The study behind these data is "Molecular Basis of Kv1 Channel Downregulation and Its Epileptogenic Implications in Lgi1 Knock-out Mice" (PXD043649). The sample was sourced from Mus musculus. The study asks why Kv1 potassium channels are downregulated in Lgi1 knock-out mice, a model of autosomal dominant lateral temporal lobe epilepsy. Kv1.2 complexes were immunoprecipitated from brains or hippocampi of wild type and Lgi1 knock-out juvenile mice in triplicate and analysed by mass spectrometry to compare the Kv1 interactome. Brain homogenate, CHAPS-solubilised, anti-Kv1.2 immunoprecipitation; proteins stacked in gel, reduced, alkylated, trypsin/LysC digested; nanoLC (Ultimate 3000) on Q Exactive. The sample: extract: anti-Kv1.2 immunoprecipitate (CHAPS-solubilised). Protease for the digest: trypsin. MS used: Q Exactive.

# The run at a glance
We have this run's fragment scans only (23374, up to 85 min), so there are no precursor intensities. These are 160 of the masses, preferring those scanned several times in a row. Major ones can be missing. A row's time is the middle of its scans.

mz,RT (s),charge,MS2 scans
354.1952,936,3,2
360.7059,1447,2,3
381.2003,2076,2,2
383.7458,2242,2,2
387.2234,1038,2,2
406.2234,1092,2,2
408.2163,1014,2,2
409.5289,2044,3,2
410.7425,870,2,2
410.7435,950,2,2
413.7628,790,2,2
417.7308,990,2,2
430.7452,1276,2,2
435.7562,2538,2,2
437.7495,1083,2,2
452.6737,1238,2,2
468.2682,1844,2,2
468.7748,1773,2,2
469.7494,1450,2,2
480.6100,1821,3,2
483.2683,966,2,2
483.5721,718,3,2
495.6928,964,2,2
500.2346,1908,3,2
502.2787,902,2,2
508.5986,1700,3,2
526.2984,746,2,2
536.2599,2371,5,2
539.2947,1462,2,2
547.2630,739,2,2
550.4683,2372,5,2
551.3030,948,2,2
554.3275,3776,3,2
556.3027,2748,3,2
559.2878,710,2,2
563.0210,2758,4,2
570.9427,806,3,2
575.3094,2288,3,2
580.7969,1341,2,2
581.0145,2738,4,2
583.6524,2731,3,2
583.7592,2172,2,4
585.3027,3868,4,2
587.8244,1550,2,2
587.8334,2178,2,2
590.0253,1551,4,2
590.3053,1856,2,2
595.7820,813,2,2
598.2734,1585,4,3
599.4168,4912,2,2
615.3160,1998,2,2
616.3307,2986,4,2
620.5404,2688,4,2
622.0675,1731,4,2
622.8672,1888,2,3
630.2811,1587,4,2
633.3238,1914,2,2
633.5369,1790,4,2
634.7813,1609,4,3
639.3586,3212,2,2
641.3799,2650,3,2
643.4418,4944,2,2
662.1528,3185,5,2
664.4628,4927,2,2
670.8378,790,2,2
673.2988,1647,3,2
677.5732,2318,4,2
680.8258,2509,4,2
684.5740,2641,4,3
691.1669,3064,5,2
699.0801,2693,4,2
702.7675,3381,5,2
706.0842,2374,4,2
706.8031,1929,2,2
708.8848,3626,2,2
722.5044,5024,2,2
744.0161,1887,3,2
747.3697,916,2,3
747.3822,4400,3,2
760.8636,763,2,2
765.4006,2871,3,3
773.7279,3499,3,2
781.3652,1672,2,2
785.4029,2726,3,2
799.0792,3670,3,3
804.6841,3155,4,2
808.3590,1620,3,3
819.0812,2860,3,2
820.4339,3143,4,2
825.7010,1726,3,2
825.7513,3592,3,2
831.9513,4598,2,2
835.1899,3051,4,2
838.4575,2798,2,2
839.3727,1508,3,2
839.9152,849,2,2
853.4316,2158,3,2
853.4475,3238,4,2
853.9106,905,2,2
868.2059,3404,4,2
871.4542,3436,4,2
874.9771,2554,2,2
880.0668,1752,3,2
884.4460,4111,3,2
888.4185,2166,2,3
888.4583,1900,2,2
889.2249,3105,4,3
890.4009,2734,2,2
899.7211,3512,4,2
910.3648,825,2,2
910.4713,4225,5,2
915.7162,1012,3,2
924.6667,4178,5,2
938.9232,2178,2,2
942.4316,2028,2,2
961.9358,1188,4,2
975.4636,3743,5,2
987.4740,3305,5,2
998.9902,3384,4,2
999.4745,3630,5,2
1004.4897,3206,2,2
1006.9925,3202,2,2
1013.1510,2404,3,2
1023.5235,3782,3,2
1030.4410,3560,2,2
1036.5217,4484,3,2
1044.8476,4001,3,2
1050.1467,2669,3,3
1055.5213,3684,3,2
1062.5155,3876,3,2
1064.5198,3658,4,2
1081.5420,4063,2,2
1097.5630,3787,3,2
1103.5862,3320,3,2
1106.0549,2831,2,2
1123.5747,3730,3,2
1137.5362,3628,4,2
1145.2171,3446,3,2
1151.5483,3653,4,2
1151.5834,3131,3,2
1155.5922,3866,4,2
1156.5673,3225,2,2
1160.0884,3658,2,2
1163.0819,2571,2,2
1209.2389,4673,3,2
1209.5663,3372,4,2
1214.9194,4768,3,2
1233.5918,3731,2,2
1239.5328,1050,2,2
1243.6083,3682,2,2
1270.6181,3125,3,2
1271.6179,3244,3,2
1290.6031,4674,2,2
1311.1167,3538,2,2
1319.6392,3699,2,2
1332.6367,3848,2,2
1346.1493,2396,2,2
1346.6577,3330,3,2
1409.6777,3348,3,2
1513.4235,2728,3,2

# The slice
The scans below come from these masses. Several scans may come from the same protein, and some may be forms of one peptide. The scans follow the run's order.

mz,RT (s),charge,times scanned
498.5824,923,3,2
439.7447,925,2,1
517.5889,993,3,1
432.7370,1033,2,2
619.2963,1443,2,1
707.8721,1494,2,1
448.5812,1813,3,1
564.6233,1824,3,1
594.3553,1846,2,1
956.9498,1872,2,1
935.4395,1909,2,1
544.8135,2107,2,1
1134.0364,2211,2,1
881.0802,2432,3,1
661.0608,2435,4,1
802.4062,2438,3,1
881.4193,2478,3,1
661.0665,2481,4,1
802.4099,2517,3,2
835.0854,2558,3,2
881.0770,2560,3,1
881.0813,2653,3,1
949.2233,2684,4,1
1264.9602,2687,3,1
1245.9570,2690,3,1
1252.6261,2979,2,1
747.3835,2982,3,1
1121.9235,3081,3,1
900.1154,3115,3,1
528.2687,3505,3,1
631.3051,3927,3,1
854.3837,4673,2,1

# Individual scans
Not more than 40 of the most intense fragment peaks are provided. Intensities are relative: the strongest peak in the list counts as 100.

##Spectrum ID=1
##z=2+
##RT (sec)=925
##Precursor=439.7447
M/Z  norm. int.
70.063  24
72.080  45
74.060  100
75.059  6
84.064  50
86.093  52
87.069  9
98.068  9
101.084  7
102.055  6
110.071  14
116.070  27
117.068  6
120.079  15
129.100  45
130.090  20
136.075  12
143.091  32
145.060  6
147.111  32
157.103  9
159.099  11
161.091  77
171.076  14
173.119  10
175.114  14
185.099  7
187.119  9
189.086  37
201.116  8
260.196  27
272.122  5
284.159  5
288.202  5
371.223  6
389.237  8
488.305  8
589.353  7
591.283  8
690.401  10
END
Fragment matches: no ion series assigned
Interpretation: not identified

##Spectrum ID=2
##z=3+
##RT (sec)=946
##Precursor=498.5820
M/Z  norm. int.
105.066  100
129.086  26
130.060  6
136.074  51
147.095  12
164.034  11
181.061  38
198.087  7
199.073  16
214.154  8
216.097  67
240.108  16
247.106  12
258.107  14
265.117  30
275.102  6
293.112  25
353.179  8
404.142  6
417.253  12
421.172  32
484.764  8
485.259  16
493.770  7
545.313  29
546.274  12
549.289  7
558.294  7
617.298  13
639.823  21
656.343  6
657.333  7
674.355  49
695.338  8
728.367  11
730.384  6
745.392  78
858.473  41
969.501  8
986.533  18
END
Fragment matches: 136.074 (immonium Y) | 198.087 (b2-H2O+) | 199.073 (b2-NH3+) | 216.097 (b2+) | 258.107 (internal EQ) | 265.117 (internal YE-CO) | 275.102 (internal YE-H2O) | 293.112 (internal YE) | 417.253 (y3+) | 421.172 (internal QYE) | 484.764 (y8-H2O++) | 485.259 (y8-NH3++) | 493.770 (y8++) | 545.313 (y4+) | 549.289 (y9-H2O++) | 558.294 (y9++) | 639.823 (y10++) | 656.343 (y5-H2O+) | 657.333 (y5-NH3+) | 674.355 (y5+) | 695.338 (y11-NH3++) | 728.367 (y6-NH3+) | 745.392 (y6+) | 858.473 (y7+) | 969.501 (y8-NH3+) | 986.533 (y8+)
Interpretation: SQYEQLAEQNRK (high, 99%)

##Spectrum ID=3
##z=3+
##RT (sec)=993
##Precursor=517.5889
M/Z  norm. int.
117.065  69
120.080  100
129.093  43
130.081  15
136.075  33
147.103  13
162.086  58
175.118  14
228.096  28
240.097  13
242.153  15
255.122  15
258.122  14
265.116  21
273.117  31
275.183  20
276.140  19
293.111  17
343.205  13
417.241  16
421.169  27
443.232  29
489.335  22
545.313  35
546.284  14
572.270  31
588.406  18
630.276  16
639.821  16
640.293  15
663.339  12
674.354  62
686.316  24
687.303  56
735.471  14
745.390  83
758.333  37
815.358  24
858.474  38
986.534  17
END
Against scan 2, this peptide measures about 57.02 Da heavier. Shared peaks include that scan's y4+, y5+, y6+, y7+, y8+ and y10++. Moved by the same mass: that scan's b2+ to 273.117.
Fragment matches: 117.065 (a1+) | 136.075 (immonium Y) | 273.117 (b2+) | 421.169 (internal QYE) | 545.313 (y4+) | 639.821 (y10++) | 674.354 (y5+) | 745.390 (y6+) | 858.474 (y7+) | 986.534 (y8+)
Interpretation: [Carbamidomethyl]-SQYEQLAEQNRK (medium, 70%)

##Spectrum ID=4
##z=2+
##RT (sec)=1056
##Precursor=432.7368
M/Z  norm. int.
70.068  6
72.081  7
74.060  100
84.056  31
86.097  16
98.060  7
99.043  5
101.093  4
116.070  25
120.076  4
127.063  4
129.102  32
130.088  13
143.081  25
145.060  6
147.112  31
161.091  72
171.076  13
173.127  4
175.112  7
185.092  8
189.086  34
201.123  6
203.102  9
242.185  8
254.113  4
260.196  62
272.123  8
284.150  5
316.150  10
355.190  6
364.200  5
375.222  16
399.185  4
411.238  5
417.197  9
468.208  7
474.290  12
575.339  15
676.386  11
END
Fragment matches: 72.081 (immonium V) | 74.060 (a1+) | 86.097 (immonium L/I) | 129.102 (y1-H2O+) | 130.088 (y1-NH3+) | 147.112 (y1+) | 161.091 (a2+) | 171.076 (b2-H2O+) | 173.127 (internal TV-CO) | 185.092 (internal TT-H2O) | 189.086 (b2+) | 201.123 (internal TV) | 203.102 (internal TT) | 242.185 (y2-H2O+) | 260.196 (y2+) | 272.123 (b3-H2O+) | 316.150 (internal TVD) | 375.222 (y3+) | 417.197 (internal TTVD) | 474.290 (y4+) | 575.339 (y5+) | 676.386 (y6+)
Interpretation: TSTTVDLK (high, 99%)

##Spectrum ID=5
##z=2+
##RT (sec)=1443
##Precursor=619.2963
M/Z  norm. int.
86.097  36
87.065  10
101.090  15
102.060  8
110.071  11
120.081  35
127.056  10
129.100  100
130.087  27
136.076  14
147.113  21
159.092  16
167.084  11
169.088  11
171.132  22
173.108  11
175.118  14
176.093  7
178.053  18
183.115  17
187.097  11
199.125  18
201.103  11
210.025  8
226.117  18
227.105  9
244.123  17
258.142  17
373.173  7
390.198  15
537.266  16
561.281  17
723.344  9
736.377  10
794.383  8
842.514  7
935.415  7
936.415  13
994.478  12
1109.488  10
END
Fragment matches: 120.081 (immonium F) | 129.100 (y1-H2O+) | 130.087 (y1-NH3+) | 147.113 (y1+) | 159.092 (immonium W) | 226.117 (b2-H2O+) | 227.105 (b2-NH3+) | 258.142 (y2-H2O+) | 373.173 (y3-NH3+) | 390.198 (y3+) | 537.266 (y4+) | 723.344 (y5+) | 794.383 (y6+) | 1109.488 (y9+)
Interpretation: KDAEAWFNEK (high, 99%)

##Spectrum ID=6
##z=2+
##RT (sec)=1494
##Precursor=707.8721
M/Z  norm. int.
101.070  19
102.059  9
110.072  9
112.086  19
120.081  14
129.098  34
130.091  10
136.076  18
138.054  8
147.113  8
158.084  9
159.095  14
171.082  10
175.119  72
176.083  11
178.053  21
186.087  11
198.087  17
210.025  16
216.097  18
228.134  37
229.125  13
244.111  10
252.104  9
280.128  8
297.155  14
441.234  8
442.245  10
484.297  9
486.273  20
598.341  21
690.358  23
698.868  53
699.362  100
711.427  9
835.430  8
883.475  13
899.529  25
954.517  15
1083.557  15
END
Fragment matches: 101.070 (a1+) | 112.086 (immonium R-NH3) | 175.119 (y1+) | 198.087 (b2-H2O+) | 216.097 (b2+) | 228.134 (internal IN) | 297.155 (b3-H2O+) | 442.245 (y7-NH3++) | 484.297 (y4-NH3+) | 486.273 (y8++) | 598.341 (y5-NH3+) | 698.868 (parent-H2O++) | 699.362 (parent-NH3++) | 711.427 (y6-NH3+) | 883.475 (y7-NH3+) | 954.517 (y8-NH3+) | 1083.557 (y9-NH3+)
Interpretation: QSVEAD[Carbamidomethyl]INGLRR (low, 40%)

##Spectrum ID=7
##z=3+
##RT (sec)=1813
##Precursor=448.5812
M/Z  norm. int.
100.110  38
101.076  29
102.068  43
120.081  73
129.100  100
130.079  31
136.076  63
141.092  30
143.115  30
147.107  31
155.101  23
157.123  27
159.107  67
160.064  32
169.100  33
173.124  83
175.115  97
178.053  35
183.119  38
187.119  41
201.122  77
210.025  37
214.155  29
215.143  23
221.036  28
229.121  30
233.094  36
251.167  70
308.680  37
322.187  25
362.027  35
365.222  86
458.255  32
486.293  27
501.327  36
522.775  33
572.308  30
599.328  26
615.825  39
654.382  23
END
Fragment matches: 201.122 (b2+) | 251.167 (y4++) | 308.680 (y5++) | 365.222 (y6++) | 458.255 (y8++) | 501.327 (y4+) | 522.775 (y9++) | 572.308 (y10++) | 599.328 (y5-NH3+) | 615.825 (y11++)
Interpretation: LSVEADIN[Deamidated]GLRR (high, 99%)

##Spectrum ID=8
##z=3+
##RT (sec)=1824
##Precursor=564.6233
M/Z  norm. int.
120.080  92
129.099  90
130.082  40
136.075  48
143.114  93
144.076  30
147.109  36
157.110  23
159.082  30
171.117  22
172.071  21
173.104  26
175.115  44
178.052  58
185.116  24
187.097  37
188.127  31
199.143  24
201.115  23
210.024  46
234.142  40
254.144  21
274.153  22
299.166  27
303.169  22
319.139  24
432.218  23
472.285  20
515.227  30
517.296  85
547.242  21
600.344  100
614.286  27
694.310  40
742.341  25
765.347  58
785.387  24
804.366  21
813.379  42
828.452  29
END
Fragment matches: 120.080 (immonium F) | 144.076 (a2+) | 147.109 (y1+) | 172.071 (b2+) | 234.142 (y2+) | 319.139 (b3+) | 432.218 (b4+) | 517.296 (y5+) | 804.366 (y7+)
Interpretation: NGFIQSLKDD[Carbamidomethyl]PSVSK (very low, 20%) / NGFIQSLKD[Carbamidomethyl]DPSVSK (very low, 20%)
Localization is not certain.

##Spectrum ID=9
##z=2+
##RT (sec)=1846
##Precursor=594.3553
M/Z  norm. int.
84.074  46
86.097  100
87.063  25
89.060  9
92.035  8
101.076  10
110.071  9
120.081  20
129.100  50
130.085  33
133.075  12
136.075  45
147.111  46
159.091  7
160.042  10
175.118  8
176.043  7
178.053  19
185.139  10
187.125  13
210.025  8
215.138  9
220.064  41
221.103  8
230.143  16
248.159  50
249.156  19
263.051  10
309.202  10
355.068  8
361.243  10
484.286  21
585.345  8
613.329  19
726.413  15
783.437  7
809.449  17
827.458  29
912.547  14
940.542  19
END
Fragment matches: 86.097 (immonium L/I) | 129.100 (y1-H2O+) | 130.085 (y1-NH3+) | 147.111 (y1+) | 215.138 (internal LT) | 248.159 (y2+) | 361.243 (y3+) | 484.286 (b4+) | 585.345 (parent-H2O++) | 613.329 (b5+) | 726.413 (b6+) | 809.449 (b7-H2O+) | 827.458 (b7+) | 912.547 (a8+) | 940.542 (b8+)
Interpretation: RVLDELTLTK (high, 99%)

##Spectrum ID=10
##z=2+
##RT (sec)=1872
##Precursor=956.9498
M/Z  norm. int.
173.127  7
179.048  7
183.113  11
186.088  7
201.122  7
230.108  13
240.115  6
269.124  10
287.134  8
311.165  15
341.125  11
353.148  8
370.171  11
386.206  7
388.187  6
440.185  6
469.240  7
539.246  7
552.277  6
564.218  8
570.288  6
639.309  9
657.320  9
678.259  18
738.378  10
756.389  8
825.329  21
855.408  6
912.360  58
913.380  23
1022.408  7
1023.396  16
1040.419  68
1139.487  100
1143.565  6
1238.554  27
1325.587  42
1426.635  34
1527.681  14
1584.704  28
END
Fragment matches: 173.127 (a2+) | 179.048 (y1+) | 183.113 (b2-H2O+) | 186.088 (internal QG) | 201.122 (b2+) | 269.124 (internal TQG-H2O) | 287.134 (internal TQG) | 386.206 (b4+) | 469.240 (b5-H2O+) | 564.218 (y4+) | 570.288 (b6-H2O+) | 657.320 (b7-H2O+) | 678.259 (y5+) | 756.389 (b8-H2O+) | 825.329 (y6+) | 912.360 (y7+) | 1022.408 (y8-H2O+) | 1023.396 (y8-NH3+) | 1040.419 (y8+) | 1139.487 (y9+) | 1238.554 (y10+) | 1325.587 (y11+) | 1426.635 (y12+) | 1527.681 (y13+) | 1584.704 (y14+)
Interpretation: VTQGTTSVVQSFNRGD[Carbamidomethyl]C[Carbamidomethyl] (medium, 70%)

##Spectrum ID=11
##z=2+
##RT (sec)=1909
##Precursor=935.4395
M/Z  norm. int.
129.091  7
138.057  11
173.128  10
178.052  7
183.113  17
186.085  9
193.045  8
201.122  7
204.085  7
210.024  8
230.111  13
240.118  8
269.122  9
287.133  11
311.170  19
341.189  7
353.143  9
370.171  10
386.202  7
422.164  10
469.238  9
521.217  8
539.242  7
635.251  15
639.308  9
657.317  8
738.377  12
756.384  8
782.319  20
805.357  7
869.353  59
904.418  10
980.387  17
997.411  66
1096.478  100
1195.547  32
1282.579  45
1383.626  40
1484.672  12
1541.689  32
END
Fragment matches: no ion series assigned
Interpretation: no confident match

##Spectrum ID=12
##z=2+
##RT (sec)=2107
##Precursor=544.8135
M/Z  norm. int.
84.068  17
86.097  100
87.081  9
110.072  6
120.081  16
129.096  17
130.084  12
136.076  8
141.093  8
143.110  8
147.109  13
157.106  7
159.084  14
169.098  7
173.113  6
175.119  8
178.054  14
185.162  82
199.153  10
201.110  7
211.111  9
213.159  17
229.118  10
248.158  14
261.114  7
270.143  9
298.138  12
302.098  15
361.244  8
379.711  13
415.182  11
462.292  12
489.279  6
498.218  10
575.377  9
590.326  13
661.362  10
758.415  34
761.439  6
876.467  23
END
Fragment matches: 86.097 (immonium L/I) | 130.084 (y1-NH3+) | 185.162 (a2+) | 213.159 (b2+) | 229.118 (internal LD) | 248.158 (y2+) | 302.098 (internal DE[Carbamidomethyl]) | 361.244 (y3+) | 415.182 (internal LDE[Carbamidomethyl]) | 462.292 (y4+) | 575.377 (y5+) | 761.439 (y6+) | 876.467 (y7+)
Interpretation: VLDE[Carbamidomethyl]LTLTK (fairly high, 85%)

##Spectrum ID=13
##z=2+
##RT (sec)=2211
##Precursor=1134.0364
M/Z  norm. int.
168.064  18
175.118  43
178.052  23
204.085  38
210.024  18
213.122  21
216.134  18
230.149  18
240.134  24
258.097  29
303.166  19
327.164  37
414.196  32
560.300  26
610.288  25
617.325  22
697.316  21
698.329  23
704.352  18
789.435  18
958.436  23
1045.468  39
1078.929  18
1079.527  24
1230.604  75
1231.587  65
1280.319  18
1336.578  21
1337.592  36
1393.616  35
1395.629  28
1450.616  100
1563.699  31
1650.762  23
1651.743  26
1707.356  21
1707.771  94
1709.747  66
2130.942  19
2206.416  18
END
Fragment matches: 175.118 (y1+) | 216.134 (internal SK) | 230.149 (a2+) | 240.134 (b2-H2O+) | 303.166 (internal SSK) | 327.164 (b3-H2O+) | 414.196 (b4-H2O+) | 560.300 (b5+) | 610.288 (y6+) | 617.325 (b6+) | 697.316 (y7+) | 704.352 (b7+) | 958.436 (y10+) | 1045.468 (y11+) | 1336.578 (y14+) | 1393.616 (y15+) | 1450.616 (y16+) | 1563.699 (y17+) | 1650.762 (y18+) | 1707.771 (y19+)
Interpretation: [Carbamidomethyl]-ISSSKGSLGGGFSSGGFSGGSFSR (low, 40%)

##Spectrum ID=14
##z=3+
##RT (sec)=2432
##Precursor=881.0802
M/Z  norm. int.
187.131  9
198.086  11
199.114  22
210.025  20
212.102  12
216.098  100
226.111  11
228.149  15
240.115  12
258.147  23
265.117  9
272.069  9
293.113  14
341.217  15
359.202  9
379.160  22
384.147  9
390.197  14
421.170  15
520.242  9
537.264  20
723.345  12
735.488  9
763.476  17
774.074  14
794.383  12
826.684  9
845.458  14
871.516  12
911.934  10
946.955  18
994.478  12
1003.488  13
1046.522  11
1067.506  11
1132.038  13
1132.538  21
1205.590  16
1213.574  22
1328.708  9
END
Fragment matches: 198.086 (b2-H2O+) | 216.098 (b2+) | 258.147 (y2-H2O+) | 265.117 (internal YE-CO) | 293.113 (internal YE) | 379.160 (b3+) | 390.197 (y3+) | 421.170 (internal QYE) | 520.242 (y4-NH3+) | 537.264 (y4+) | 723.345 (y5+) | 794.383 (y6+) | 946.955 (y15++) | 994.478 (y8+) | 1003.488 (y16++) | 1067.506 (y17++) | 1132.038 (y18++) | 1132.538 (y18++ 13C) | 1213.574 (y19++)
Interpretation: SQYEQLAE[Carbamidomethyl]QNRKDAEAWFNEK (very low, 30%) / SQYEQLAEQNRKD[Carbamidomethyl]AEAWFNEK (very low, 25%) / SQYEQLAEQNRK[Carbamidomethyl]DAEAWFNEK (very low, 10%) / SQYEQLAEQNRKDAE[Carbamidomethyl]AWFNEK (very low, 5%)
Localization is not certain.

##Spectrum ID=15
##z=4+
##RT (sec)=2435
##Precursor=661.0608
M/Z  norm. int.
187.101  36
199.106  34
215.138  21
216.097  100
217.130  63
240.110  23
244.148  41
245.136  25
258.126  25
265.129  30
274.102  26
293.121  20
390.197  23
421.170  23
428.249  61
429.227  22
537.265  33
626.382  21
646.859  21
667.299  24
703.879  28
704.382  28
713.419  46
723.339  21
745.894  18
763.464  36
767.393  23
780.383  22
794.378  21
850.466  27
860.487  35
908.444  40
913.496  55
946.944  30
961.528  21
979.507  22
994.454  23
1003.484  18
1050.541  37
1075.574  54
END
Fragment matches: 216.097 (b2+) | 390.197 (y3+) | 421.170 (internal QYE) | 537.265 (y4+) | 723.339 (y5+) | 794.378 (y6+) | 946.944 (y15++) | 994.454 (y8+) | 1003.484 (y16++)
Interpretation: SQYEQLAE[Carbamidomethyl]QNRKDAEAWFNEK (very low, 15%) / SQYEQLAEQNRKD[Carbamidomethyl]AEAWFNEK (very low, 15%) / SQYEQLAEQNRK[Carbamidomethyl]DAEAWFNEK (very low, 5%)
Localization is not certain.

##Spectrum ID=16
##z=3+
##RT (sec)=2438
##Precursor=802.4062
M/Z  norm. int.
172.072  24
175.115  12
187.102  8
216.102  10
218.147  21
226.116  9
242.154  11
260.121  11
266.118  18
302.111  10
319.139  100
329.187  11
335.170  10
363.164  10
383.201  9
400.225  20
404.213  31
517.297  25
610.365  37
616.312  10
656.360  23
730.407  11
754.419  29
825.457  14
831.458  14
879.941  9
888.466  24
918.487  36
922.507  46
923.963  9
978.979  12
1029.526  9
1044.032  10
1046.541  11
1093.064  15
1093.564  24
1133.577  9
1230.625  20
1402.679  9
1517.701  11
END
Fragment matches: 172.072 (b2+) | 218.147 (y2+) | 302.111 (b3-NH3+) | 319.139 (b3+) | 404.213 (y4+) | 517.297 (y5+) | 730.407 (y7+) | 831.458 (y8+) | 879.941 (y16++) | 918.487 (y9+) | 978.979 (y18-NH3++) | 1029.526 (y10-NH3+) | 1044.032 (y19++) | 1046.541 (y10+) | 1133.577 (y11+) | 1230.625 (y12+) | 1402.679 (y13+) | 1517.701 (y14+)
Interpretation: NGFIQSLKDD[Carbamidomethyl]PSQSTNVLGEAK (medium, 70%) / NGFIQSLKD[Carbamidomethyl]DPSQSTNVLGEAK (very low, 20%)
Localization is not certain.

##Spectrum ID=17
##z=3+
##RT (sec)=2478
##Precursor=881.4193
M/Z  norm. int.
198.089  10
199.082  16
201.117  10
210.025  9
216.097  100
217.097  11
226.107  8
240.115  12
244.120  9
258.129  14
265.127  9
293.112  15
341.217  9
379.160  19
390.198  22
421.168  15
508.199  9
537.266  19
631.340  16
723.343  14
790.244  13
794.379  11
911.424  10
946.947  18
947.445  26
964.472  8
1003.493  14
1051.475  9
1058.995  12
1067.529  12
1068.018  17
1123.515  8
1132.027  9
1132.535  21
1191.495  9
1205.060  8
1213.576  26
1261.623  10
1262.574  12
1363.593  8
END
Fragment matches: 198.089 (b2-H2O+) | 216.097 (b2+) | 293.112 (internal YE) | 379.160 (b3+) | 390.198 (y3+) | 421.168 (internal QYE) | 508.199 (b4+) | 537.266 (y4+) | 723.343 (y5+) | 794.379 (y6+) | 947.445 (y15++) | 1058.995 (y17-H2O++) | 1068.018 (y17++) | 1123.515 (y18-H2O++) | 1132.535 (y18++) | 1205.060 (y19-H2O++)
Interpretation: SQYEQLAEQNRK[Carboxymethyl]DAEAWFNEK (very low, 35%)

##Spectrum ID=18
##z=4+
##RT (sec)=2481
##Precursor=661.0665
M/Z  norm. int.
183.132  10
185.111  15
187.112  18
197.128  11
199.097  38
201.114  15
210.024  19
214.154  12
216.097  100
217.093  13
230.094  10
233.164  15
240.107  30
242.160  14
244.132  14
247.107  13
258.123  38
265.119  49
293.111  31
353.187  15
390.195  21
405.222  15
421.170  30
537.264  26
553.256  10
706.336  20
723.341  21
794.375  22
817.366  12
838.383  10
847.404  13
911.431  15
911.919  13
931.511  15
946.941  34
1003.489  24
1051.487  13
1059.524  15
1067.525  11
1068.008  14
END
Fragment matches: 216.097 (b2+) | 390.195 (y3+) | 421.170 (internal QYE) | 537.264 (y4+) | 723.341 (y5+) | 794.375 (y6+) | 838.383 (y13-NH3++) | 911.431 (y14++) | 946.941 (y15++) | 1003.489 (y16++) | 1051.487 (y8+) | 1067.525 (y17++)
Interpretation: SQYEQLAEQNRKDAE[Carbamidomethyl]AWFNEK (very low, 25%) / SQYEQLAE[Carbamidomethyl]QNRKDAEAWFNEK (very low, 5%) / SQYEQLAEQNRKD[Carbamidomethyl]AEAWFNEK (very low, 5%)
Localization is not certain.

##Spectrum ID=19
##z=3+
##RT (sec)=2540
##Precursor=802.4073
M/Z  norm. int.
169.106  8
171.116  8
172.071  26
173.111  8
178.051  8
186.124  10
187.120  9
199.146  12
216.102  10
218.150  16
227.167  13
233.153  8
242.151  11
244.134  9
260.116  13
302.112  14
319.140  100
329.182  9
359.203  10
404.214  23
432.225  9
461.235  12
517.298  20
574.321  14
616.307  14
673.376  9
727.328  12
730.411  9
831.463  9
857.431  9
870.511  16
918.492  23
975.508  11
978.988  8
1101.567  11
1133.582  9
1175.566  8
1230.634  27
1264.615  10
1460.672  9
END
Fragment matches: 172.071 (b2+) | 218.150 (y2+) | 242.151 (internal IQ) | 302.112 (b3-NH3+) | 319.140 (b3+) | 329.182 (y3-H2O+) | 404.214 (y4+) | 432.225 (b4+) | 517.298 (y5+) | 730.411 (y7+) | 831.463 (y8+) | 918.492 (y9+) | 978.988 (y18-NH3++) | 1133.582 (y11+) | 1175.566 (b10+) | 1230.634 (y12+) | 1460.672 (y14+)
Interpretation: NGFIQSLK[Carbamidomethyl]DDPSQSTNVLGEAK (very low, 30%) / NGFIQSLKD[Carbamidomethyl]DPSQSTNVLGEAK (very low, 20%) / NGFIQSLKDD[Carbamidomethyl]PSQSTNVLGEAK (very low, 20%)
Localization is not certain.

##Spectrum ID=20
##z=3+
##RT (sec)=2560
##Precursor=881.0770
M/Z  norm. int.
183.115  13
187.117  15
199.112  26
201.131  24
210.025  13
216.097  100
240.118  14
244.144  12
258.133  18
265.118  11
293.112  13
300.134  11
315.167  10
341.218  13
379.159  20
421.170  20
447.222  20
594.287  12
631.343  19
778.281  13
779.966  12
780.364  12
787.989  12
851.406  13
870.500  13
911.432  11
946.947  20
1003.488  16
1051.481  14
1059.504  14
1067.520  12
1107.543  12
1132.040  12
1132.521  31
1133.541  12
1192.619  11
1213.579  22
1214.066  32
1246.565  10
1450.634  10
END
Compared with scan 2, the neutral mass is about 1147.49 Da heavier. Recurring here: scan 2's b2+. Shifted by that mass, divided by the ion's charge: scan 2's y8++ to 1067.520 (y17++ here), y9++ to 1132.040 (y18++ here), y10++ to 1213.579 (y19++ here).
Fragment matches: 216.097 (b2+) | 265.118 (internal YE-CO) | 293.112 (internal YE) | 315.167 (y2-H2O+) | 379.159 (b3+) | 421.170 (internal QYE) | 447.222 (y3+) | 594.287 (y4+) | 780.364 (y5+) | 851.406 (y6+) | 911.432 (y14++) | 946.947 (y15++) | 1003.488 (y16++) | 1051.481 (y8+) | 1067.520 (y17++) | 1132.040 (y18++) | 1213.579 (y19++)
Interpretation: SQYEQLAEQNRKDAEAWFNE[Carbamidomethyl]K (medium, 75%)

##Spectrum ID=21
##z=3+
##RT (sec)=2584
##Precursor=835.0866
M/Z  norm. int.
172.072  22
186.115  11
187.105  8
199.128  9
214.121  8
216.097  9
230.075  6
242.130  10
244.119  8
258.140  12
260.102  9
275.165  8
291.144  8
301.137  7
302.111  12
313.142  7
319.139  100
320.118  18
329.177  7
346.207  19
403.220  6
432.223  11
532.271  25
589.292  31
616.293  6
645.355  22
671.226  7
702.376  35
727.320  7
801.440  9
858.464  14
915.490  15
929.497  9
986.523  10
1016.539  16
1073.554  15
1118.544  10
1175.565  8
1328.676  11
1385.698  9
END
Fragment matches: 172.072 (b2+) | 216.097 (internal QS) | 291.144 (a3+) | 302.111 (b3-NH3+) | 319.139 (b3+) | 346.207 (y3+) | 432.223 (b4+) | 532.271 (y4+) | 589.292 (y5+) | 702.376 (y6+) | 801.440 (y7+) | 915.490 (y8+) | 986.523 (y9+) | 1073.554 (y10+) | 1118.544 (b10+) | 1385.698 (y13+)
Interpretation: NGFIQSLKDDPSQSANVLGE[Carbamidomethyl]AQK (fairly high, 85%)

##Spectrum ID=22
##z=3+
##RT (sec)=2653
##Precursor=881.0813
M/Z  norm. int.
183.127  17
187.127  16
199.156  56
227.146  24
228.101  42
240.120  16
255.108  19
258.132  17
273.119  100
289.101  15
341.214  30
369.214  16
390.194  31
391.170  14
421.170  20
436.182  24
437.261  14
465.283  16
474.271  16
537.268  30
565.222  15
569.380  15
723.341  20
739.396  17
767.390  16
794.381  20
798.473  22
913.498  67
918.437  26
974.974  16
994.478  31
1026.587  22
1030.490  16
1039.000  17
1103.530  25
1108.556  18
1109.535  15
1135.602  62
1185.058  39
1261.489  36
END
Relative to scan 5, this peptide measures about 1403.64 Da heavier. Recurring here: scan 5's y3+, y4+, y5+ and y6+.
Fragment matches: 255.108 (b2-H2O+) | 273.119 (b2+) | 390.194 (y3+) | 421.170 (internal QYE) | 436.182 (b3+) | 537.268 (y4+) | 565.222 (b4+) | 723.341 (y5+) | 794.381 (y6+) | 918.437 (y15++) | 974.974 (y16++) | 994.478 (y8+) | 1030.490 (y17-NH3++) | 1039.000 (y17++) | 1103.530 (y18++) | 1185.058 (y19++)
Interpretation: [Carbamidomethyl]-SQYEQLAEQNRKDAEAWFNEK (medium, 70%)

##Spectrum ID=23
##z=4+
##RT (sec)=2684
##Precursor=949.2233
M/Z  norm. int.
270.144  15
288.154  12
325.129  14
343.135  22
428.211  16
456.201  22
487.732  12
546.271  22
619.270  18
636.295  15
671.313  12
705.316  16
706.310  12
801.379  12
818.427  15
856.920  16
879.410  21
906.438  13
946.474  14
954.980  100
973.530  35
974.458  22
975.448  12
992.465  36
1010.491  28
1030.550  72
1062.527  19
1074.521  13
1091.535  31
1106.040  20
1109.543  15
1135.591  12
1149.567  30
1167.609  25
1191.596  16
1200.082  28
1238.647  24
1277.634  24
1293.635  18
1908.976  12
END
Fragment matches: no ion series assigned
Interpretation: unidentified

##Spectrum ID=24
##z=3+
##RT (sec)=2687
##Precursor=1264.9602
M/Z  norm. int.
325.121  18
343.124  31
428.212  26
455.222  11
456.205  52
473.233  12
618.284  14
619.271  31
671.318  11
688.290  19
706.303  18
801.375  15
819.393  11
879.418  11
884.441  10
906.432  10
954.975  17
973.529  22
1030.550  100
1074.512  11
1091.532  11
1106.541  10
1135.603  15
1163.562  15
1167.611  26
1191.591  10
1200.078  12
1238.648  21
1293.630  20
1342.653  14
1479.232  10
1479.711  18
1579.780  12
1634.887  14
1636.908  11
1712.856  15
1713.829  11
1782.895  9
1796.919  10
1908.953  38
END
Fragment matches: 343.124 (b4-NH3+) | 455.222 (b5-H2O+) | 456.205 (b5-NH3+) | 473.233 (b5+) | 618.284 (b6-H2O+) | 619.271 (b6-NH3+) | 671.318 (internal PVTC[Carbamidomethyl]NV) | 706.303 (b7-NH3+) | 819.393 (b8-NH3+) | 954.975 (y17++) | 1030.550 (y9+) | 1091.532 (b11-H2O+) | 1167.611 (y10+) | 1191.591 (b12-NH3+) | 1200.078 (y22++) | 1238.648 (y11+) | 1342.653 (y25++) | 1479.232 (y28++) | 1712.856 (y15+) | 1908.953 (y17+)
Interpretation: QSSGLYSLSSVVSVTSSSQPVTC[Carbamidomethyl]NVAHPATNTKVD[Carbamidomethyl]K (very low, 20%) / QSSGLYSLSSVVSVTSSSQPVTC[Carbamidomethyl]NVAHPATNTK[Carbamidomethyl]VDK (very low, 10%) / QSSGLYSLSSVVSVTSSSQPVTC[Carbamidomethyl]NVAH[Carbamidomethyl]PATNTKVDK (very low, 5%)
Localization is not certain.

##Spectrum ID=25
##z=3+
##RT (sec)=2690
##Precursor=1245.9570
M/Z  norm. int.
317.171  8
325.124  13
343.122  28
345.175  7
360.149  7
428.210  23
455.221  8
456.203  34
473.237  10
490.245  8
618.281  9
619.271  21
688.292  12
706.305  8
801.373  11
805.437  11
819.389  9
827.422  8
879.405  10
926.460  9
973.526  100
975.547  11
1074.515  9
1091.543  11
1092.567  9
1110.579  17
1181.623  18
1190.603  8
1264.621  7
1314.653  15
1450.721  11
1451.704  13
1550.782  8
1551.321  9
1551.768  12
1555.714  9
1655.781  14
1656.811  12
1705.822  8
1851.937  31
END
Fragment matches: 343.122 (b4-NH3+) | 345.175 (internal SSGL) | 360.149 (b4+) | 455.221 (b5-H2O+) | 456.203 (b5-NH3+) | 473.237 (b5+) | 618.281 (b6-H2O+) | 619.271 (b6-NH3+) | 706.305 (b7-NH3+) | 805.437 (y7+) | 819.389 (b8-NH3+) | 926.460 (y17++) | 973.526 (y9+) | 1091.543 (b11-H2O+) | 1092.567 (y10-H2O+) | 1110.579 (y10+) | 1181.623 (y11+) | 1190.603 (b12-H2O+) | 1264.621 (y24++) | 1450.721 (y28++) | 1550.782 (y30++) | 1851.937 (y17+)
Interpretation: QSSGLYSLSSVVSVTSSSQPVTC[Carbamidomethyl]NVAHPATNTKVDK (fairly high, 90%)

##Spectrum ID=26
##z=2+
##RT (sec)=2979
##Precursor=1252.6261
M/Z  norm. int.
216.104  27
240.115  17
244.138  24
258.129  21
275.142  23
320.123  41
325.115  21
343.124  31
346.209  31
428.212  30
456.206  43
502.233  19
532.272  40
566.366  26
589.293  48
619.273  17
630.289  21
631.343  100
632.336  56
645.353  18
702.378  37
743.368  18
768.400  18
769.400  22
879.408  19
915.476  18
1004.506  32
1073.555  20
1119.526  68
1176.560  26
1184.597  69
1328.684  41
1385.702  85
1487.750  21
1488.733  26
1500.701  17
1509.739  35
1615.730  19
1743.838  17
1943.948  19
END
Fragment matches: 346.209 (y3+) | 532.272 (y5+) | 630.289 (b6-NH3+) | 645.353 (y6+) | 743.368 (b7-NH3+) | 1176.560 (b10+) | 1328.684 (y13+)
Interpretation: NGFIQSLK[Carboxymethyl]DDPSQSANVLGEAQK (very low, 35%)

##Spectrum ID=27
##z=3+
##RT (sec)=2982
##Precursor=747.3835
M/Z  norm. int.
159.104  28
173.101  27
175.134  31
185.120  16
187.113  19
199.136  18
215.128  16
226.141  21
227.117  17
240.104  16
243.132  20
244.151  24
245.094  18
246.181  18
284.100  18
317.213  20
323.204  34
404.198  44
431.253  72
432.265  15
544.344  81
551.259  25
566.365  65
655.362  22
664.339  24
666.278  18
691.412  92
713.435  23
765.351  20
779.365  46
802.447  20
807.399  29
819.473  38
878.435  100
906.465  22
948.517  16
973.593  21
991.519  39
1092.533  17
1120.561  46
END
Fragment matches: 317.213 (y3+) | 779.365 (b7+) | 802.447 (y7-NH3+) | 819.473 (y7+) | 878.435 (b8+) | 991.519 (y9+)
Interpretation: NKDGHINVQELGDVM[Oxidation]KQLGK selected as M+1 (very low, 30%) / NKDGHINVQ[Deamidated]ELGDVM[Oxidation]KQLGK (very low, 25%)
The 1 Da shift has two readings: isotope or deamidation.

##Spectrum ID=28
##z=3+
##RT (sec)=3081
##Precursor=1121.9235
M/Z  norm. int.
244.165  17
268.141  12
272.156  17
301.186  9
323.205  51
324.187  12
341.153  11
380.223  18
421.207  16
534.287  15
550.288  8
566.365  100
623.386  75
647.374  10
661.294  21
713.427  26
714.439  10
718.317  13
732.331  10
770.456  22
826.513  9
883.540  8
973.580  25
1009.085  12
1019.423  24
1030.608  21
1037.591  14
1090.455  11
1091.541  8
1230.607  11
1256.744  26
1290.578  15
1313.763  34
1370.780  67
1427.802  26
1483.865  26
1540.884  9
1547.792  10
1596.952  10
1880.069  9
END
Fragment matches: 244.165 (y2+) | 272.156 (b3+) | 323.205 (internal PPK) | 566.365 (y5+) | 661.294 (internal PSTC[Carbamidomethyl]SK) | 713.427 (y6+) | 826.513 (y7+) | 973.580 (y8+) | 1037.591 (y19++) | 1256.744 (y11+) | 1290.578 (b12+) | 1313.763 (y12+) | 1370.780 (y13+) | 1483.865 (y14+) | 1596.952 (y15+) | 1880.069 (y17+)
Interpretation: TVAPSTC[Carbamidomethyl]SKPTC[Carbamidomethyl]PPPE[Carbamidomethyl]LLGGPSVFIFPPKPK (very low, 35%)

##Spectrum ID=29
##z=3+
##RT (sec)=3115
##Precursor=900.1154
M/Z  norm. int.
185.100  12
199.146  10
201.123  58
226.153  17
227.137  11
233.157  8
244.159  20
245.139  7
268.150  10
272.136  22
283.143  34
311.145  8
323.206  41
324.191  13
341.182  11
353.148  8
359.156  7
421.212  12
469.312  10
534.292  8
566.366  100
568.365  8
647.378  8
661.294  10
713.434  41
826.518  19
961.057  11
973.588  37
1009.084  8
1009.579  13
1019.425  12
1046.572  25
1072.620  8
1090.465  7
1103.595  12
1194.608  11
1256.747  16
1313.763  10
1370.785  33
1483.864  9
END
Fragment matches: no ion series assigned
Interpretation: unidentified

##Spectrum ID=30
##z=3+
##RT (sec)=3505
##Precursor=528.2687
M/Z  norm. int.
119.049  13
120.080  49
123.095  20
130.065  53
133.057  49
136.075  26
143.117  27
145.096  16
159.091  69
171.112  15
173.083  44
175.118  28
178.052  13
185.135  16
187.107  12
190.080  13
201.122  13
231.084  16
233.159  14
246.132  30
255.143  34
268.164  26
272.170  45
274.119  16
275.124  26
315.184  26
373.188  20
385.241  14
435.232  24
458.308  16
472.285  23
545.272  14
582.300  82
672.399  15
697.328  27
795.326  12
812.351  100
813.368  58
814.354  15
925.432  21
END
Fragment matches: 120.080 (immonium F) | 136.075 (immonium Y) | 145.096 (a2+) | 175.118 (y1+) | 255.143 (y2-NH3+) | 268.164 (b3-H2O+) | 272.170 (y2+) | 274.119 (internal C[Carbamidomethyl]L) | 373.188 (internal LVC[Carbamidomethyl]) | 385.241 (b4+) | 435.232 (y3+) | 545.272 (b5+) | 582.300 (y4+) | 697.328 (y5+) | 795.326 (y6-NH3+) | 812.351 (y6+) | 925.432 (y7+)
Interpretation: ATLVC[Carbamidomethyl]LIS[Formyl]DFYPR (fairly high, 90%)

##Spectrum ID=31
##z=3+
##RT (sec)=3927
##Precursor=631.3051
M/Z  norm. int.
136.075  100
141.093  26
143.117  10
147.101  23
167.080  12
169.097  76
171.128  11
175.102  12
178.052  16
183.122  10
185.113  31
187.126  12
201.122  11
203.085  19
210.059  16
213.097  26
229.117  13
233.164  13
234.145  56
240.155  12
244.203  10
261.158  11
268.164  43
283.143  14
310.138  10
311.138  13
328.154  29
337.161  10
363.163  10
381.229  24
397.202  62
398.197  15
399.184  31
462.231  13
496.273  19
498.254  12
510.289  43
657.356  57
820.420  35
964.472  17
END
Fragment matches: no ion series assigned
Interpretation: unidentified

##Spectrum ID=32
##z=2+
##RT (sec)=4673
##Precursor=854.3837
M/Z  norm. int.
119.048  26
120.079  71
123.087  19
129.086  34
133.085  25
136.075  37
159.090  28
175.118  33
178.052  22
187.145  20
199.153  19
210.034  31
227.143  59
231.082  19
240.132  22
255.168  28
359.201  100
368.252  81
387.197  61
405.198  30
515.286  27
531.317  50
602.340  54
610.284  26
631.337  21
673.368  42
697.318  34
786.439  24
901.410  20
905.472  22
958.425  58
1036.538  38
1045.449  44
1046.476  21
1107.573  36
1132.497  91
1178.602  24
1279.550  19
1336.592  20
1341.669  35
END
Fragment matches: 120.079 (immonium F) | 175.118 (y1+) | 240.132 (b3-H2O+) | 610.284 (y6+) | 697.318 (y7+) | 901.410 (y9+) | 958.425 (y10+) | 1045.449 (y11+) | 1132.497 (y12+) | 1279.550 (y13+) | 1336.592 (y14+)
Interpretation: GSLGGGFSSGGFSGGSFSR (fairly high, 90%)

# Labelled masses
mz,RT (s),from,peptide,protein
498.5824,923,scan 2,SQYEQLAEQNRK,"KRT10 of Homo sapiens (or a close relative), a contaminant"
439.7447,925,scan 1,unknown,-
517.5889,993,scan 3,[Carbamidomethyl]-SQYEQLAEQNRK (uncertain),"KRT10 of Homo sapiens (or a close relative), a contaminant, if the peptide is right"
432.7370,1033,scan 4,TSTTVDLK,-
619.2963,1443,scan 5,KDAEAWFNEK,"KRT10 of Homo sapiens (or a close relative), a contaminant"
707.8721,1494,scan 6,QSVEAD[Carbamidomethyl]INGLRR (only a guess),"KRT10 of Homo sapiens (or a close relative), a contaminant, if the peptide is right"
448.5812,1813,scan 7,LSVEADIN[Deamidated]GLRR,"KRT17 of Homo sapiens (or a close relative), a contaminant"
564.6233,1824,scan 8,NGFIQSLKDD[Carbamidomethyl]PSVSK (only a guess),"spa of Staphylococcus aureus, a contaminant, if the peptide is right"
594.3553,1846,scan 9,RVLDELTLTK,"KRT10 of Homo sapiens (or a close relative), a contaminant"
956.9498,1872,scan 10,VTQGTTSVVQSFNRGD[Carbamidomethyl]C[Carbamidomethyl] (uncertain),-
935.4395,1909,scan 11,unknown,-
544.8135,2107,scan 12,VLDE[Carbamidomethyl]LTLTK,"KRT10 of Homo sapiens (or a close relative), a contaminant"
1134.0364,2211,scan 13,[Carbamidomethyl]-ISSSKGSLGGGFSSGGFSGGSFSR (only a guess),"KRT10 of Homo sapiens (or a close relative), a contaminant, if the peptide is right"
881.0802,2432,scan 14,SQYEQLAE[Carbamidomethyl]QNRKDAEAWFNEK (only a guess),"KRT10 of Homo sapiens (or a close relative), a contaminant, if the peptide is right"
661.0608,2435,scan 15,SQYEQLAE[Carbamidomethyl]QNRKDAEAWFNEK (only a guess),"KRT10 of Homo sapiens (or a close relative), a contaminant, if the peptide is right"
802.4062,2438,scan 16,NGFIQSLKDD[Carbamidomethyl]PSQSTNVLGEAK (site uncertain),"spa of Staphylococcus aureus, a contaminant"
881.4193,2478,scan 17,SQYEQLAEQNRK[Carboxymethyl]DAEAWFNEK (only a guess),"KRT10 of Homo sapiens (or a close relative), a contaminant, if the peptide is right"
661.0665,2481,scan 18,SQYEQLAEQNRKDAE[Carbamidomethyl]AWFNEK (only a guess),"KRT10 of Homo sapiens (or a close relative), a contaminant, if the peptide is right"
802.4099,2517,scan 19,NGFIQSLK[Carbamidomethyl]DDPSQSTNVLGEAK (only a guess),"spa of Staphylococcus aureus, a contaminant, if the peptide is right"
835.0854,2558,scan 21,NGFIQSLKDDPSQSANVLGE[Carbamidomethyl]AQK,"spa of Staphylococcus aureus, a contaminant"
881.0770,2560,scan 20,SQYEQLAEQNRKDAEAWFNE[Carbamidomethyl]K (uncertain),"KRT10 of Homo sapiens (or a close relative), a contaminant, if the peptide is right"
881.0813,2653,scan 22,[Carbamidomethyl]-SQYEQLAEQNRKDAEAWFNEK (uncertain),"KRT10 of Homo sapiens (or a close relative), a contaminant, if the peptide is right"
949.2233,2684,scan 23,unknown,-
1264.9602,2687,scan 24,QSSGLYSLSSVVSVTSSSQPVTC[Carbamidomethyl]NVAHPATNTKVD[Carbamidomethyl]K (only a guess),-
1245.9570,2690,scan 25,QSSGLYSLSSVVSVTSSSQPVTC[Carbamidomethyl]NVAHPATNTKVDK,-
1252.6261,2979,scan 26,NGFIQSLK[Carboxymethyl]DDPSQSANVLGEAQK (only a guess),"spa of Staphylococcus aureus, a contaminant, if the peptide is right"
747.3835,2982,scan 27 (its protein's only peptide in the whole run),NKDGHINVQELGDVM[Oxidation]KQLGK selected as M+1 (only a guess),"Calm5, if the peptide is right (rests on one peptide)"
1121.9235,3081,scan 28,TVAPSTC[Carbamidomethyl]SKPTC[Carbamidomethyl]PPPE[Carbamidomethyl]LLGGPSVFIFPPKPK (only a guess),-
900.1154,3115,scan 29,unknown,-
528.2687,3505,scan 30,ATLVC[Carbamidomethyl]LIS[Formyl]DFYPR,-
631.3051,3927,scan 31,unknown,-
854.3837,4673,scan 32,GSLGGGFSSGGFSGGSFSR,"KRT10 of Homo sapiens (or a close relative), a contaminant"

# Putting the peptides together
- Scans 2, 5, 9, 12 and 32: 5 peptides of Keratin, type I cytoskeletal 10 (KRT10, P13645, Homo sapiens), a common contaminant. These scans cover residues 41-59, 257-266 and 323-343 of its 584 residues. Scans 3, 6, 13, 14, 15, 17, 18, 20 and 22 may belong here too.
- Scans 16 and 21: 2 peptides of Immunoglobulin G-binding protein A (spa, P38507, Staphylococcus aureus), a common contaminant. These scans cover residues 62-84 and 123-144 of its 508 residues. Scans 8, 19 and 26 may belong here too.